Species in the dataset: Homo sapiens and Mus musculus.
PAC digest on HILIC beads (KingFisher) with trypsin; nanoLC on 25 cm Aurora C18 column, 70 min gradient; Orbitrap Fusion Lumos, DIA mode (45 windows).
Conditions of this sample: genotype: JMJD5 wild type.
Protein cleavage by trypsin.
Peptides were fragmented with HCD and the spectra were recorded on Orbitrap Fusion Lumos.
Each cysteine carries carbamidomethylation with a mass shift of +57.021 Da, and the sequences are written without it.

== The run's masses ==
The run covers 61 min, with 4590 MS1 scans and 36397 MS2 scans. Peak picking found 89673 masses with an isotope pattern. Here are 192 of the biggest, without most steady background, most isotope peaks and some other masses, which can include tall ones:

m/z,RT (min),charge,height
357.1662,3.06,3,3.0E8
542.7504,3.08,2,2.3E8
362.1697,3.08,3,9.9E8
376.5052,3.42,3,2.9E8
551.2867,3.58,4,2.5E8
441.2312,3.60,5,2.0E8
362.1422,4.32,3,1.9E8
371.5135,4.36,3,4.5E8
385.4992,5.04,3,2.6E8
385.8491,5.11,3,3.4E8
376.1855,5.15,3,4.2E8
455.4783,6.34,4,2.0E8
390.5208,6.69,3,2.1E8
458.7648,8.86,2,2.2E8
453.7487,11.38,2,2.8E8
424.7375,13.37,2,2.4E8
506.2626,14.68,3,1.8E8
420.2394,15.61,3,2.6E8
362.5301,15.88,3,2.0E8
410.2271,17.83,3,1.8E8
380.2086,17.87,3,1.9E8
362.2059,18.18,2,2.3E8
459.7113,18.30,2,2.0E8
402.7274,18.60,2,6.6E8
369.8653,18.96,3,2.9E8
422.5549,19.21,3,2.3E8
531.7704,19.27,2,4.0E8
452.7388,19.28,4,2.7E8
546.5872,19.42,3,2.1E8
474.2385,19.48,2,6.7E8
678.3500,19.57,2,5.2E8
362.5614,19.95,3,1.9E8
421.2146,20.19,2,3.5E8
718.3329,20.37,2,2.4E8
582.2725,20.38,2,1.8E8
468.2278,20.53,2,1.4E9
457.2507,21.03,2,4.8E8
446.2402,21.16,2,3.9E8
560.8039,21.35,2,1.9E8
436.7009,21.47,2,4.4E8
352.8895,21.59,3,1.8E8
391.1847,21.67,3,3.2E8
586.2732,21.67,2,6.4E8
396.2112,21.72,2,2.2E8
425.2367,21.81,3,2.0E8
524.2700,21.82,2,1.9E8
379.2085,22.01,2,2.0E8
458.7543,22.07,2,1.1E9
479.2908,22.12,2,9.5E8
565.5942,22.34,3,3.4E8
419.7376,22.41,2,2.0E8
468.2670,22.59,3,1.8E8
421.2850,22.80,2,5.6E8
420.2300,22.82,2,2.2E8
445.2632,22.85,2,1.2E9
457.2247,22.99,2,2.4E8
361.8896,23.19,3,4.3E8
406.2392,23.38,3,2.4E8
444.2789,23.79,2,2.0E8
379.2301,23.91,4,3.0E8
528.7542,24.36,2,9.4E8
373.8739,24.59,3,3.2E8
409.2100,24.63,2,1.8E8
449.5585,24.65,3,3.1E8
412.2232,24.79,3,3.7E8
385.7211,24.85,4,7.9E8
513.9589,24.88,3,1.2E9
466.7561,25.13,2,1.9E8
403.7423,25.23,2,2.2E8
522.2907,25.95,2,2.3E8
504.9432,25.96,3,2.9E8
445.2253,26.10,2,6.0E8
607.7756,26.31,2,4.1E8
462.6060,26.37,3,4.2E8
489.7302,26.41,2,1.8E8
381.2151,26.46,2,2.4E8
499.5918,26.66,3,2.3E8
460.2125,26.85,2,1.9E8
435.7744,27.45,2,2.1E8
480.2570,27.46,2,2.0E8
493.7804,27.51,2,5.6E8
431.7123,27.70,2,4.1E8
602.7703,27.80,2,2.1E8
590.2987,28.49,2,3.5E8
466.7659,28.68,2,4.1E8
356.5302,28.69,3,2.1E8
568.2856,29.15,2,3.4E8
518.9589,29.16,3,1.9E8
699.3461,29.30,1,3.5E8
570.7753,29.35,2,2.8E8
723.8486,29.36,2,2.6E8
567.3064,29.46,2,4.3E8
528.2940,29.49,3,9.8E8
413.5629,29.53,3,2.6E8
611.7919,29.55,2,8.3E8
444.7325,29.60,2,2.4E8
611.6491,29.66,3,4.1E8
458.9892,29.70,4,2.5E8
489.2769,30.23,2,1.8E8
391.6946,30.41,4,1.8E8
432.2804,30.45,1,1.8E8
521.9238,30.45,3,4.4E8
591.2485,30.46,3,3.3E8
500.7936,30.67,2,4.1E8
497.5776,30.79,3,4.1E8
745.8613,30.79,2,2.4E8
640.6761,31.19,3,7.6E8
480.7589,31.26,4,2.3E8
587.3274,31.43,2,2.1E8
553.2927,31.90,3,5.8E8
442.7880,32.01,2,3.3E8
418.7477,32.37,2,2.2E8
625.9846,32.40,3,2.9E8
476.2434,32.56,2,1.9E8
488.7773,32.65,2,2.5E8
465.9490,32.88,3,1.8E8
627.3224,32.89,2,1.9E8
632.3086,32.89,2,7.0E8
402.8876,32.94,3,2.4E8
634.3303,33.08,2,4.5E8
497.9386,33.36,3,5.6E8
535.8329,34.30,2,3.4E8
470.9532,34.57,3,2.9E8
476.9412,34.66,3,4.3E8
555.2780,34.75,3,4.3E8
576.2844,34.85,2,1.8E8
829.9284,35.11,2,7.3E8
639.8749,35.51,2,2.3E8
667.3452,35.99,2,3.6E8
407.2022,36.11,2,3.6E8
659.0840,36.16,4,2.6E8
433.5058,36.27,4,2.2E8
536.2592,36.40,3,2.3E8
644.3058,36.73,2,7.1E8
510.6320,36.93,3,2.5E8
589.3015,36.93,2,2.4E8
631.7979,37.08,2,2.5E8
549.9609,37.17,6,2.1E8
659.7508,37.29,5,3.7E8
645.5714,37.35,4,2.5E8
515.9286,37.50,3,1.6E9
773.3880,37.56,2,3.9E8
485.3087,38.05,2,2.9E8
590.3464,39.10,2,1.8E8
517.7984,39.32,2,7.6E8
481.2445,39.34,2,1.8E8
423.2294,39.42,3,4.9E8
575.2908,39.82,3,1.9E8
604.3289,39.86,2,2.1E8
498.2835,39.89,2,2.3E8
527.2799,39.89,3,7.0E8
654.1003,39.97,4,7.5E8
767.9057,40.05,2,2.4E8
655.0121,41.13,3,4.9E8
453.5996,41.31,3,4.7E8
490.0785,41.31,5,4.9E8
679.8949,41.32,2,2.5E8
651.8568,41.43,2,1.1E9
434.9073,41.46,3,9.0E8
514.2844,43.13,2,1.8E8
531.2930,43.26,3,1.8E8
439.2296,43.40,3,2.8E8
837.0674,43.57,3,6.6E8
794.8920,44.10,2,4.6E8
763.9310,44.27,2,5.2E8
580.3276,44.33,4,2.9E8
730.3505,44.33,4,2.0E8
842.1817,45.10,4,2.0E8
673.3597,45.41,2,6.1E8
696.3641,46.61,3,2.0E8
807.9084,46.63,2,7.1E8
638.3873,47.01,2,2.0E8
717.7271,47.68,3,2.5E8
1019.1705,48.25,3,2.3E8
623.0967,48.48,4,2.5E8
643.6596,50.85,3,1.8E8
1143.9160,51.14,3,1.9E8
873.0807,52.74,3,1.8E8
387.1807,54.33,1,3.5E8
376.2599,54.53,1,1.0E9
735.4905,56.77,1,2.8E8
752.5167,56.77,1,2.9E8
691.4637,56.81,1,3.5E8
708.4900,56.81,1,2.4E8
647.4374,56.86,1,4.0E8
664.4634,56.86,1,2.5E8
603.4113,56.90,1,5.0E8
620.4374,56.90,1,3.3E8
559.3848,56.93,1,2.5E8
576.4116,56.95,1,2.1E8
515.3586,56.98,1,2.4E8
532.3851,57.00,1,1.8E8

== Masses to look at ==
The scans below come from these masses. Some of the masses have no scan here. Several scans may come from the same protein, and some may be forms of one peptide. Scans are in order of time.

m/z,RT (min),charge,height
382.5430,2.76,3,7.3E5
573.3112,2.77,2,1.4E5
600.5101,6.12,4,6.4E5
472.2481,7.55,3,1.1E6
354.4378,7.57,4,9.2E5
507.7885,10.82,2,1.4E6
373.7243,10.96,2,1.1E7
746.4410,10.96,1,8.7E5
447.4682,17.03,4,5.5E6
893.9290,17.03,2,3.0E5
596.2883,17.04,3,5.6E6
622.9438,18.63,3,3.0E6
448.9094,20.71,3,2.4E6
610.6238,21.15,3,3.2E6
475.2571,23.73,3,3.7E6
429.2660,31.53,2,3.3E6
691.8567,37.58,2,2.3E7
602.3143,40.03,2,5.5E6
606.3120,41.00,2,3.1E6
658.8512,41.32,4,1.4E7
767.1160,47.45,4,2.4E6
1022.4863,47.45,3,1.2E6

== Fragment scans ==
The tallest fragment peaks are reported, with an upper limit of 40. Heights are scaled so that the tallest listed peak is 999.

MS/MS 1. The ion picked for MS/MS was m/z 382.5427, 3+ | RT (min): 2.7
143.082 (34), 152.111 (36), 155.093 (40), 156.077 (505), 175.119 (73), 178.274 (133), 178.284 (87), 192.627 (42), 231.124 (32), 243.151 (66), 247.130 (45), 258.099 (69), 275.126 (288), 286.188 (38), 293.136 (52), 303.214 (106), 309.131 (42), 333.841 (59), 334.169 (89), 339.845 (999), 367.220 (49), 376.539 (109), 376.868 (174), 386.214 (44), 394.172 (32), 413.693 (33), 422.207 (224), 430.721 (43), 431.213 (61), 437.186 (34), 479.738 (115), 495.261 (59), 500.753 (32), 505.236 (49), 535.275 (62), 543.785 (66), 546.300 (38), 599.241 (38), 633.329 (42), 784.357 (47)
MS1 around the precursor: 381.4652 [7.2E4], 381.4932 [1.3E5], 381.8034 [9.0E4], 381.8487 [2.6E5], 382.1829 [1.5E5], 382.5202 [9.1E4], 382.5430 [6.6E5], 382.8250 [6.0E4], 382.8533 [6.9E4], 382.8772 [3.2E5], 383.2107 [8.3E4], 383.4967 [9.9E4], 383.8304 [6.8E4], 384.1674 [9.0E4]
Peptide call: RARESQDRK
Reliability: 0.99
Assigned peaks: 152.11 y2 2+, 192.63 b3 2+, 286.19 y2-NH3, 303.21 y2, 367.22 b3-NH3, 376.54 p-H2O 3+, 376.87 p-NH3 3+, 413.69 b7-NH3 2+, 422.21 b7 2+, 495.26 y8 2+, 546.30 y4, 633.33 y5

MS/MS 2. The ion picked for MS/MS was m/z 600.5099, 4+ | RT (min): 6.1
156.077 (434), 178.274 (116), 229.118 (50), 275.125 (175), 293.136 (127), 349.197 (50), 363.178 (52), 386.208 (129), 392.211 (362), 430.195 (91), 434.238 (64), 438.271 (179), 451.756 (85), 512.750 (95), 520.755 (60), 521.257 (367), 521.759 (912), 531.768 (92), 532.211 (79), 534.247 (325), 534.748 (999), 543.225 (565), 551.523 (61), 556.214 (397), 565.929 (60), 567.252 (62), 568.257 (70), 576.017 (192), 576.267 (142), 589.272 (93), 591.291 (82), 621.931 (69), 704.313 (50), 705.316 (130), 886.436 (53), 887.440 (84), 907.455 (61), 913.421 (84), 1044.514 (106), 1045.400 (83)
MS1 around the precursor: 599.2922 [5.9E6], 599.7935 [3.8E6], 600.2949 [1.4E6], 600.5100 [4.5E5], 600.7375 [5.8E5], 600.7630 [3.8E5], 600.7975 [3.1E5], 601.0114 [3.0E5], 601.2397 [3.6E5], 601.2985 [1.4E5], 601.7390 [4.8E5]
Peptide call: unidentified

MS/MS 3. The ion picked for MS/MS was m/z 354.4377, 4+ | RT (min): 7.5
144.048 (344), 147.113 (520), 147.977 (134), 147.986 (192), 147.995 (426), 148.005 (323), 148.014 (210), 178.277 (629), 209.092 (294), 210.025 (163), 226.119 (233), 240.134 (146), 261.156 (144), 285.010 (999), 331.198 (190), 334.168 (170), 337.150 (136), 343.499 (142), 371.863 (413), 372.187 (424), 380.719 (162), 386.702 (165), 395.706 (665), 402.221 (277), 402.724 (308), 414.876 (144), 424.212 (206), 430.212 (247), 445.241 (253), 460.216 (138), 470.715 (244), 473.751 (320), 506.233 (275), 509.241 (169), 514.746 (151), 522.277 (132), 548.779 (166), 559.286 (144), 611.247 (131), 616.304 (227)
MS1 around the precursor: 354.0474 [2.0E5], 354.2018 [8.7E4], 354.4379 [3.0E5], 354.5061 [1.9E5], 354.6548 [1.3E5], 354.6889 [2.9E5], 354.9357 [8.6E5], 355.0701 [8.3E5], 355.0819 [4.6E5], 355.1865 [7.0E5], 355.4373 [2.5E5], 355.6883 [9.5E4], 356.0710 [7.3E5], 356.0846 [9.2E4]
Peptide call: NKEPGVERSSPSK
Reliability: 0.99
Assigned peaks: 147.11 y1, 226.12 b2-NH3, 331.20 y3, 372.19 b3, 386.70 y7-H2O 2+, 395.71 y7 2+, 445.24 y8 2+, 460.22 int ERSS, 473.75 y9 2+, 509.24 b5-NH3, 522.28 y10 2+

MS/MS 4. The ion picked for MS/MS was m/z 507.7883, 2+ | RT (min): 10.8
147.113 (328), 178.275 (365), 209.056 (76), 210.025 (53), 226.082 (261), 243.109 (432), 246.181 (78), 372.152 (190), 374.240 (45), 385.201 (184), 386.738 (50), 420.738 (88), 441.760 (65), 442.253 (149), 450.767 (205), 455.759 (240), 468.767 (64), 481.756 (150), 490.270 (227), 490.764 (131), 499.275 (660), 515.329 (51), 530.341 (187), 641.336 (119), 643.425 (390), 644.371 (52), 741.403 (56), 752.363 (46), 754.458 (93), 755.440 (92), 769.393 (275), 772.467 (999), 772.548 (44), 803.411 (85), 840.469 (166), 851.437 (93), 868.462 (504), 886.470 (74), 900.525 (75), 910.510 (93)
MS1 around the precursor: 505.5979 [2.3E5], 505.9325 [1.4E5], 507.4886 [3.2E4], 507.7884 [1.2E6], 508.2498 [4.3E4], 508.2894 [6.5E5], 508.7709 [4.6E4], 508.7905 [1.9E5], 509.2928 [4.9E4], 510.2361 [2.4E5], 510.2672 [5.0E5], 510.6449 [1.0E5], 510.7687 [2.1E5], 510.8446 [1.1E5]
Peptide call: NQELRQVK
Reliability: 0.99
Assigned peaks: 147.11 y1, 226.08 b2-NH3, 243.11 b2, 246.18 y2, 372.15 b3, 374.24 y3, 385.20 b6 2+, 386.74 y6 2+, 441.76 y7-H2O 2+, 442.25 y7-NH3 2+, 450.77 y7 2+, 499.28 p-NH3 2+, 530.34 y4, 641.34 b5, 643.43 y5, 741.40 a6, 752.36 b6-NH3, 754.46 y6-H2O, 755.44 y6-NH3, 769.39 b6, 772.47 y6, 840.47 a7, 851.44 b7-NH3, 868.46 b7, 900.53 y7

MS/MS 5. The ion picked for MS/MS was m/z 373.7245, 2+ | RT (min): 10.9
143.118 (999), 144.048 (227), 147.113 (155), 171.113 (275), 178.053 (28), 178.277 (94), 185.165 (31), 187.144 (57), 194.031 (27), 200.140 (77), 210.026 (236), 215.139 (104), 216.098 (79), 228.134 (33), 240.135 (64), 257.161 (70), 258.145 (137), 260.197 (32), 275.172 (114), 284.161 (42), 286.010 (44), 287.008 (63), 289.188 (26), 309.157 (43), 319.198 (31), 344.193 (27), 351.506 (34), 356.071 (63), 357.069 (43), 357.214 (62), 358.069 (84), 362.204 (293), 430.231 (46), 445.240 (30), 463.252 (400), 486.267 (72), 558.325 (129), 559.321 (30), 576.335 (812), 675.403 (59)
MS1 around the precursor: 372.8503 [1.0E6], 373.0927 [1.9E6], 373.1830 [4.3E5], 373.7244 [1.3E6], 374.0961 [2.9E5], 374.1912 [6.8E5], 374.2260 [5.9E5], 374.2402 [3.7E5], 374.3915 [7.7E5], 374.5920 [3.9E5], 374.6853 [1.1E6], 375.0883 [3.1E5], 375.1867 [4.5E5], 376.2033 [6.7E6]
Peptide call: AVLTSQK
Reliability: 0.99
Assigned peaks: 143.12 a2, 147.11 y1, 171.11 b2, 187.14 int LT-CO, 215.14 int LT, 216.10 int SQ, 257.16 y2-H2O, 258.15 y2-NH3, 275.17 y2, 344.19 y3-H2O, 362.20 y3, 430.23 int LTSQ, 445.24 y4-H2O, 463.25 y4, 558.33 y5-H2O, 576.34 y5, 675.40 y6

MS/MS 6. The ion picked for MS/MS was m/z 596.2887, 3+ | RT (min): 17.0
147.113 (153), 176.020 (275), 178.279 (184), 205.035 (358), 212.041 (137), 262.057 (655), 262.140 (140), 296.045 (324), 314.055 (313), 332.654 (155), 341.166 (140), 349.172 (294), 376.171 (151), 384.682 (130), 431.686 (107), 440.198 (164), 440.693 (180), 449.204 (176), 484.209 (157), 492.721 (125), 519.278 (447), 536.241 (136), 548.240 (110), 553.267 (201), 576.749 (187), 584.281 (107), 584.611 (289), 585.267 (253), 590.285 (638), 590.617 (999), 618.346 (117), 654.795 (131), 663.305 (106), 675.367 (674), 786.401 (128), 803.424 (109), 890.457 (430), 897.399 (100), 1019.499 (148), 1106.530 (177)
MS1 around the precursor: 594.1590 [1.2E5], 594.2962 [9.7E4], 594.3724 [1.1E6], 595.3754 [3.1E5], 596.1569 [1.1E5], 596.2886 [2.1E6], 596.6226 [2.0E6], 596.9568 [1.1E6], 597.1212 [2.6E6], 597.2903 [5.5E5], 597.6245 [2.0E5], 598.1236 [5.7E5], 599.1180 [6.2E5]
Peptide call: QMRHQSESQGVGLSDK
Reliability: 0.99
Assigned peaks: 147.11 y1, 262.14 y2, 332.65 b5-NH3 2+, 341.17 b5 2+, 349.17 y3, 376.17 b6-NH3 2+, 384.68 b6 2+, 440.20 b7-H2O 2+, 440.69 b7-NH3 2+, 449.20 b7 2+, 484.21 b8-NH3 2+, 492.72 b8 2+, 519.28 y5, 536.24 b4-NH3, 548.24 b9-NH3 2+, 553.27 b4, 576.75 b10-NH3 2+, 590.29 p-H2O 3+, 590.62 p-NH3 3+, 618.35 y6, 654.80 b12-NH3 2+, 663.31 b12 2+, 675.37 y7, 786.40 y8-NH3, 803.42 y8, 890.46 y9, 897.40 b7, 1019.50 y10, 1106.53 y11

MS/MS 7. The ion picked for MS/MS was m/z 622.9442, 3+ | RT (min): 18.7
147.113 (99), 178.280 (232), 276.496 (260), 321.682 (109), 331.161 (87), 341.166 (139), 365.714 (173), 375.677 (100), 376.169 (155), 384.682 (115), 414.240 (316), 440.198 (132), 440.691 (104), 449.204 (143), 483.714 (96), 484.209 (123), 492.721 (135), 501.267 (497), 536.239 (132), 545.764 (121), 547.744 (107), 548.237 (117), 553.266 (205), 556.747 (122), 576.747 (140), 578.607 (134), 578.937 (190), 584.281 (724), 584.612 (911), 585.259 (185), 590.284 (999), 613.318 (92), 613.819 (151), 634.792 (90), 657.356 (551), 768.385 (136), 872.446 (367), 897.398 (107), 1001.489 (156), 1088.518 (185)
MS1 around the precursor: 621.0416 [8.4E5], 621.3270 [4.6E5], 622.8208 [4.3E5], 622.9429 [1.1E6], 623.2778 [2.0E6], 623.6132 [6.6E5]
Compared with scan 6, the neutral mass is about 79.97 Da heavier. Shared peaks include that scan's b4, b5 2+, b6 2+, b7, b7 2+, b8 2+ and y1.
Peptide call: QMRHQSESQGVGLS[+79.9663]DK
Reliability: 0.90
Assigned peaks: 147.11 y1, 331.16 y3-H3PO4, 341.17 b5 2+, 375.68 b6-H2O 2+, 376.17 b6-NH3 2+, 384.68 b6 2+, 440.20 b7-H2O 2+, 440.69 b7-NH3 2+, 449.20 b7 2+, 483.71 b8-H2O 2+, 484.21 b8-NH3 2+, 492.72 b8 2+, 501.27 y5-H3PO4, 536.24 b4-NH3, 547.74 b9-H2O 2+, 548.24 b9-NH3 2+, 553.27 b4, 556.75 b9 2+, 576.75 b10-NH3 2+, 585.26 b10 2+, 590.28 p-H3PO4 3+, 634.79 b11 2+, 657.36 y7-H3PO4, 872.45 y9-H3PO4, 897.40 b7, 1001.49 y10-H3PO4, 1088.52 y11-H3PO4

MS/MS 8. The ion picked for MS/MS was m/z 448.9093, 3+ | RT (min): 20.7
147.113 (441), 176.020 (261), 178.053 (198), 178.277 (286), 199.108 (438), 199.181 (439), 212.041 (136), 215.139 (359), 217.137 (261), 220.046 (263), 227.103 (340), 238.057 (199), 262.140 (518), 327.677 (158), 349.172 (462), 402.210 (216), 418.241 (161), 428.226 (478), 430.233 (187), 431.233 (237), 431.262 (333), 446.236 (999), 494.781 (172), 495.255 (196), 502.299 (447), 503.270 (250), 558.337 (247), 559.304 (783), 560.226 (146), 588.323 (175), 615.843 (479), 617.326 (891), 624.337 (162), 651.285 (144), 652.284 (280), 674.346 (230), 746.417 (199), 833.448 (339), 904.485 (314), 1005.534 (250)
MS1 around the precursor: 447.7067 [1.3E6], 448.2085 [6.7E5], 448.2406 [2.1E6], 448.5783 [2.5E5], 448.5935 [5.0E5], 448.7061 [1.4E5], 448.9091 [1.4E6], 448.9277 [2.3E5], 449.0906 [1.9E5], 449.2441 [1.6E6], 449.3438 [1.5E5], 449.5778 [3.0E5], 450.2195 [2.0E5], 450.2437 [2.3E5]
Peptide call: PELTASTERVNK
Reliability: 0.99
Assigned peaks: 147.11 y1, 199.11 a2, 227.10 b2, 503.27 y9 2+, 624.34 y11 2+, 746.42 y6, 833.45 y7, 904.49 y8, 1005.53 y9

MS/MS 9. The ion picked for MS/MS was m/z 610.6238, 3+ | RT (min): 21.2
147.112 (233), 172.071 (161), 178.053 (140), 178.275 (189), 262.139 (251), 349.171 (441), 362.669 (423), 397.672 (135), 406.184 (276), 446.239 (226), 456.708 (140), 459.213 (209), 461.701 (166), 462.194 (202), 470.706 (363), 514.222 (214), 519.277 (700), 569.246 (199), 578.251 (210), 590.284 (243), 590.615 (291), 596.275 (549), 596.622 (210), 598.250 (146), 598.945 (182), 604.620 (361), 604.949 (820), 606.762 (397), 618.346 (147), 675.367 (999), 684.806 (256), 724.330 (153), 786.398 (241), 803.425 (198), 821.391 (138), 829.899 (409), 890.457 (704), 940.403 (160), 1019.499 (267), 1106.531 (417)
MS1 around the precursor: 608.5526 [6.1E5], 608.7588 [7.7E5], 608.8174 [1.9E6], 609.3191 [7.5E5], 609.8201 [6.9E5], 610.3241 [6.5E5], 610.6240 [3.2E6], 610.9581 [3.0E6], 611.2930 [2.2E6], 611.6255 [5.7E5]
Against scan 6, this peptide measures about 43.01 Da heavier. Shared peaks include scan 6's y3, y5, y6, y7, y8, y9, y10 and y11. Shifted by that mass, divided by the ion's charge: scan 6's b4 to 596.28, b5 2+ to 362.67, b6 2+ to 406.18, b7 to 940.40, b7 2+ to 470.71.
Peptide call: [+43.0058]-QMRHQSESQGVGLSDK
Reliability: 0.90
Assigned peaks: 147.11 y1, 172.07 b1, 262.14 y2, 349.17 y3, 362.67 b5 2+, 397.67 b6-NH3 2+, 406.18 b6 2+, 459.21 b3, 461.70 b7-H2O 2+, 462.19 b7-NH3 2+, 470.71 b7 2+, 514.22 b8 2+, 519.28 y5, 569.25 b9-H2O 2+, 578.25 b9 2+, 596.28 b4, 598.25 b10-NH3 2+, 604.62 p-H2O 3+, 604.95 p-NH3 3+, 606.76 b10 2+, 618.35 y6, 675.37 y7, 684.81 b12 2+, 724.33 b5, 786.40 y8-NH3, 803.43 y8, 821.39 y15-NH3 2+, 829.90 y15 2+, 890.46 y9, 940.40 b7, 1019.50 y10, 1106.53 y11

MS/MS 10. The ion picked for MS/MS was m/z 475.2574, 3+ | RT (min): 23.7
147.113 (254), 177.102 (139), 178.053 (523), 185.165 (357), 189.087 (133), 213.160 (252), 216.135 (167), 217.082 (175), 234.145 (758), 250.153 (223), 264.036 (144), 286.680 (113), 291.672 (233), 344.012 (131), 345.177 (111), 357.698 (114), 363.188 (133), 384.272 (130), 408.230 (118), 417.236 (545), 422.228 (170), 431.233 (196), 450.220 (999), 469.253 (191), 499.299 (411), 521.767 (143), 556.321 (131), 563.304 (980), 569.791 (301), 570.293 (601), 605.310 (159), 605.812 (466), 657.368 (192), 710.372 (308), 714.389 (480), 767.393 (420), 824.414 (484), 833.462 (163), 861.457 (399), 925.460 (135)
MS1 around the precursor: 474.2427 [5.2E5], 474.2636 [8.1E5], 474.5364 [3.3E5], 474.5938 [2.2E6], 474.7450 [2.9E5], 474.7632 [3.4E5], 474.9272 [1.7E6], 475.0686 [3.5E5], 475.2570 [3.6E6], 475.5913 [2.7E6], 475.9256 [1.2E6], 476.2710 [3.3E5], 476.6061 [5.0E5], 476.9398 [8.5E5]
Peptide call: RKVDTGGFLSESK
Reliability: 0.99
Assigned peaks: 147.11 y1, 189.09 int DT-CO, 216.14 y2-H2O, 217.08 int DT, 234.15 y2, 250.15 b4 2+, 291.67 b5-H2O 2+, 345.18 y3-H2O, 357.70 b7 2+, 363.19 y3, 384.27 b3, 422.23 b8-H2O 2+, 431.23 b8 2+, 450.22 y4, 469.25 p-H2O 3+, 499.30 b4, 563.30 y5, 657.37 b6, 710.37 y6, 714.39 b7, 767.39 y7, 824.41 y8, 833.46 a8, 861.46 b8, 925.46 y9

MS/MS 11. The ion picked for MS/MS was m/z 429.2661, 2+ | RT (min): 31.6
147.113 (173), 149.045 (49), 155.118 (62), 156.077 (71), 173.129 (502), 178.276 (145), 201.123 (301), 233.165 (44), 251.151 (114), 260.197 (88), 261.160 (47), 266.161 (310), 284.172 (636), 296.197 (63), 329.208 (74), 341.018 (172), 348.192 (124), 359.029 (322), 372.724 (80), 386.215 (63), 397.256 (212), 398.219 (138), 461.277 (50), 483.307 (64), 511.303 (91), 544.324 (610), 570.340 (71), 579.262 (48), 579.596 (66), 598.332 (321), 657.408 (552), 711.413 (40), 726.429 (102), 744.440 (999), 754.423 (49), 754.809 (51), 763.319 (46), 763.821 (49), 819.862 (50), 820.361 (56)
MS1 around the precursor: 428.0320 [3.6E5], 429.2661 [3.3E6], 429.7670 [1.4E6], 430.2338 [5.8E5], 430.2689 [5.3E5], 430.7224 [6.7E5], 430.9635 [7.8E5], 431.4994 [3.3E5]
Peptide call: LSIFIHK
Reliability: 0.90
Assigned peaks: 147.11 y1, 173.13 a2, 201.12 b2, 233.17 int IF-CO, 251.15 int IH, 261.16 int IF, 266.16 y2-H2O, 284.17 y2, 296.20 b3-H2O, 329.21 y5 2+, 348.19 int SIF, 372.72 y6 2+, 397.26 y3, 398.22 int FIH, 461.28 b4, 511.30 int IFIH, 544.32 y4, 657.41 y5, 711.41 b6, 726.43 y6-H2O, 744.44 y6

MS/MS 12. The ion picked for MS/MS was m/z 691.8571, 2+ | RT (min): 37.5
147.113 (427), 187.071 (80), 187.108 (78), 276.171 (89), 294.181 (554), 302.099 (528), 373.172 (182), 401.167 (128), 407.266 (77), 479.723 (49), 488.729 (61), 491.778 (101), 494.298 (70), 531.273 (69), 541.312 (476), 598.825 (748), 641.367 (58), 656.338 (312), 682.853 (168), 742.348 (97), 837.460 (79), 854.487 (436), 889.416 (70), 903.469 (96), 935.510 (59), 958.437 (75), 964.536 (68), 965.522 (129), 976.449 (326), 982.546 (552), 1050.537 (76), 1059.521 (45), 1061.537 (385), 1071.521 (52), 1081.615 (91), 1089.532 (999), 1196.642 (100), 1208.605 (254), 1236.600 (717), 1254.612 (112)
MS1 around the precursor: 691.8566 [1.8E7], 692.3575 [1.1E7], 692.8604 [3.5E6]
Peptide call: EGDNRYLQLFK
Reliability: 0.85
Runners-up: none of these (0.15)
Assigned peaks: 147.11 y1, 187.07 b2, 276.17 y2-H2O, 294.18 y2, 302.10 b3, 407.27 y3, 479.72 b8-H2O 2+, 488.73 b8 2+, 541.31 y8 2+, 598.83 y9 2+, 682.85 p-H2O 2+, 958.44 b8-H2O, 976.45 b8, 1061.54 a9, 1071.52 b9-H2O, 1081.62 y8, 1089.53 b9, 1196.64 y9, 1208.61 a10, 1236.60 b10

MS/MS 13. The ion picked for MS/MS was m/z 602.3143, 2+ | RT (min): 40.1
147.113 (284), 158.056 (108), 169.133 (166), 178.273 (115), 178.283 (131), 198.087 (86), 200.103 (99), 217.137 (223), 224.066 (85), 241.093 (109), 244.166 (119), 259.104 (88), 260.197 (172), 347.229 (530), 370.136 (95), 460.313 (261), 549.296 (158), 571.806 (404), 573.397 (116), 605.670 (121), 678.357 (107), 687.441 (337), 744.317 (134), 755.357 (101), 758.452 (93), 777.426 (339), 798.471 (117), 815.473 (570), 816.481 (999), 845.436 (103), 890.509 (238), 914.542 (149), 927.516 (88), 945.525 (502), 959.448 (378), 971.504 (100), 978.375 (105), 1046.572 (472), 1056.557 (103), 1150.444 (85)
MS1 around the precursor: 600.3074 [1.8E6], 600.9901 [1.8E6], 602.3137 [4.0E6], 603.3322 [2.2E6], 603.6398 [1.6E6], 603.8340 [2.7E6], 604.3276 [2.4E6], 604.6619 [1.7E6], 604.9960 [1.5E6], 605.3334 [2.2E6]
Peptide call: [+43.0058]-NTEENLLSLK
Reliability: 0.90
Assigned peaks: 147.11 y1, 158.06 b1, 241.09 b2-H2O, 259.10 b2, 260.20 y2, 347.23 y3, 370.14 b3-H2O, 460.31 y4, 573.40 y5, 687.44 y6, 744.32 b6, 798.47 y7-H2O, 816.48 y7, 927.52 y8-H2O, 945.53 y8, 1046.57 y9

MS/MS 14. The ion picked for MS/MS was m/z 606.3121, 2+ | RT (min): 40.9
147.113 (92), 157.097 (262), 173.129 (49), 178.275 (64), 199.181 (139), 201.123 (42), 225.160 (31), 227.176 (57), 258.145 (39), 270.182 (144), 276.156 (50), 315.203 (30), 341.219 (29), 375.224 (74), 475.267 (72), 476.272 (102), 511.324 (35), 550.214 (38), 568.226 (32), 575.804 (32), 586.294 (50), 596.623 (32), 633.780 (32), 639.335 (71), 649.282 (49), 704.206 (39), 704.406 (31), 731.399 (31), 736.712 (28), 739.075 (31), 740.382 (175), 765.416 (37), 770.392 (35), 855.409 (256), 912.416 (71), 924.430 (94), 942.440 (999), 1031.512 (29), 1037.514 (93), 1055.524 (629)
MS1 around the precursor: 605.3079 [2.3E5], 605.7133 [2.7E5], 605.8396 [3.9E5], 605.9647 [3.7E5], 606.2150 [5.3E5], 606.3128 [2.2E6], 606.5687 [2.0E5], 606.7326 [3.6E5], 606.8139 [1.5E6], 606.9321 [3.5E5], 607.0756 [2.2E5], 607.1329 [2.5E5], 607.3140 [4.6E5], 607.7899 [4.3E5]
Peptide call: [+43.0058]-ILSDTYTVEK
Reliability: 0.70
Runners-up: none of these (0.30)
Assigned peaks: 147.11 y1, 157.10 b1, 173.13 int LS-CO, 201.12 int LS, 258.15 y2-H2O, 270.18 b2, 276.16 y2, 375.22 y3, 476.27 y4, 639.34 y5, 740.38 y6, 855.41 y7, 924.43 y8-H2O, 942.44 y8, 1037.51 y9-H2O, 1055.52 y9

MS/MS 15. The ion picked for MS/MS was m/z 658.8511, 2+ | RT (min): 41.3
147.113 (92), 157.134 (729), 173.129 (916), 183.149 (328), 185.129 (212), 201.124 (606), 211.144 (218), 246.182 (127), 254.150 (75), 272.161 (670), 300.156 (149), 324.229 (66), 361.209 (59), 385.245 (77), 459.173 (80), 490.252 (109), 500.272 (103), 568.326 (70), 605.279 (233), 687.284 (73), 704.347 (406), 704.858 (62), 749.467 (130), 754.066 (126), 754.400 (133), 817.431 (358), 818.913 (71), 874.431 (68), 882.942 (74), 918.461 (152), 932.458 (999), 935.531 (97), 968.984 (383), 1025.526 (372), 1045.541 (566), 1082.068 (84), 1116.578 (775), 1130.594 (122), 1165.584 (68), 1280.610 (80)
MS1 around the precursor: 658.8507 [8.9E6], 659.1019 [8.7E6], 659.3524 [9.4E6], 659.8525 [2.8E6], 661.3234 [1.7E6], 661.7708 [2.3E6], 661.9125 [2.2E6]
Peptide call: SLALDIVDEDVK
Reliability: 0.99
Assigned peaks: 147.11 y1, 173.13 a2, 201.12 b2, 246.18 y2, 254.15 b3-H2O, 272.16 b3, 300.16 int ALD, 361.21 y3, 385.25 b4, 459.17 int VDED, 490.25 y4, 500.27 b5, 605.28 y5, 704.35 y6, 817.43 y7, 932.46 y8, 1045.54 y9, 1116.58 y10
Further peaks fit a co-eluting peptide: AISTPIITAQLDKDDDADYARLVK (4+, m/z 658.85): 185.13 b2, 749.47 y6, 935.53 y8, 1165.58 y10, 1280.61 y11

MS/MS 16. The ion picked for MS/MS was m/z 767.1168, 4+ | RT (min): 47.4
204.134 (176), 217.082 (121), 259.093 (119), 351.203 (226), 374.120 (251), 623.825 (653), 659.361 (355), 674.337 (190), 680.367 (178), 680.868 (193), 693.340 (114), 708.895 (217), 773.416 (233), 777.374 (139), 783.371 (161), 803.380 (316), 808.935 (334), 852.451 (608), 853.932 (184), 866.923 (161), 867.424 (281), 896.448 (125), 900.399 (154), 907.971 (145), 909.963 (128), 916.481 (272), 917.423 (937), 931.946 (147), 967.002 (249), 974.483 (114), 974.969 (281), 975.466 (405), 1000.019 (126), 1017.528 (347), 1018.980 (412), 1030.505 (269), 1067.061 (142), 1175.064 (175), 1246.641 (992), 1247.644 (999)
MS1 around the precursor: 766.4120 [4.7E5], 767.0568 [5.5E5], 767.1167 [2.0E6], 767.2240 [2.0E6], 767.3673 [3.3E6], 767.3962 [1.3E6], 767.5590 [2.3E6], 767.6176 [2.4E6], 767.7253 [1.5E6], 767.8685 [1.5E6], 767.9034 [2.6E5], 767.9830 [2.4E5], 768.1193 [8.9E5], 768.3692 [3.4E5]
Peptide call: KLESSEENLSSEDEELPCFQHLLFGK
Reliability: 0.90
Assigned peaks: 204.13 y2, 351.20 y3, 374.12 int EDE, 623.83 y10 2+, 674.34 b6, 680.37 y11 2+, 680.87 y11 2+ iso1, 803.38 b7, 866.92 y14 2+, 867.42 y14 2+ iso1, 900.40 b8-NH3, 917.42 b8, 974.97 y16 2+, 975.47 y16 2+ iso1, 1030.51 b9, 1246.64 y10, 1247.64 y10 iso1

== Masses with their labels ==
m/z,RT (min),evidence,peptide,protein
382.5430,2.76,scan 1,RARESQDRK,BRCA1
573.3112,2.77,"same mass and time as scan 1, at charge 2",RARESQDRK,BRCA1
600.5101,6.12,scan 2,no label,-
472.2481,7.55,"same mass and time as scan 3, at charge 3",NKEPGVERSSPSK,BRCA1
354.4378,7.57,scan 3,NKEPGVERSSPSK,BRCA1
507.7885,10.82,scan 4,NQELRQVK,IPO5 (or a close relative)
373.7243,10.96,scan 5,AVLTSQK,BRCA1
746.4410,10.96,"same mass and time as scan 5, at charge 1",AVLTSQK,BRCA1
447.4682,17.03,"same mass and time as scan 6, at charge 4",QMRHQSESQGVGLSDK,BRCA1
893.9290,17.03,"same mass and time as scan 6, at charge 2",QMRHQSESQGVGLSDK,BRCA1
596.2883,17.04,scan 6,QMRHQSESQGVGLSDK,BRCA1
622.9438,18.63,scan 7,QMRHQSESQGVGLS[+79.9663]DK,BRCA1
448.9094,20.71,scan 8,PELTASTERVNK,BRCA1
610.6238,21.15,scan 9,[+43.0058]-QMRHQSESQGVGLSDK,BRCA1
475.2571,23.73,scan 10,RKVDTGGFLSESK,MYBL2
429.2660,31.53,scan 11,LSIFIHK,-
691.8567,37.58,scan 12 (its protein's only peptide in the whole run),EGDNRYLQLFK,TLR7 (rests on one peptide)
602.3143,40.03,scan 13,[+43.0058]-NTEENLLSLK,BRCA1
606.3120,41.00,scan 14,[+43.0058]-ILSDTYTVEK (uncertain),"HAUS4, if the peptide is right"
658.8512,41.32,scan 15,SLALDIVDEDVK,MYBL2
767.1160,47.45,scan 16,KLESSEENLSSEDEELPCFQHLLFGK,BRCA1
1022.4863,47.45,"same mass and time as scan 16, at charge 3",KLESSEENLSSEDEELPCFQHLLFGK,BRCA1

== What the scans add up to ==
- Scans 1, 3, 5, 6, 7, 8, 9, 13 and 16: 7 peptides of Breast cancer type 1 susceptibility protein (BRCA1, P38398). These scans cover residues 1208-1233, 1255-1264, 1323-1338, 1453-1459, 1488-1500, 1637-1648 and 1751-1759 of its 1863 residues.
- Scans 10 and 15: 2 peptides of Myb-related protein B (MYBL2, P10244). These scans cover residues 182-194 and 585-596 of its 700 residues.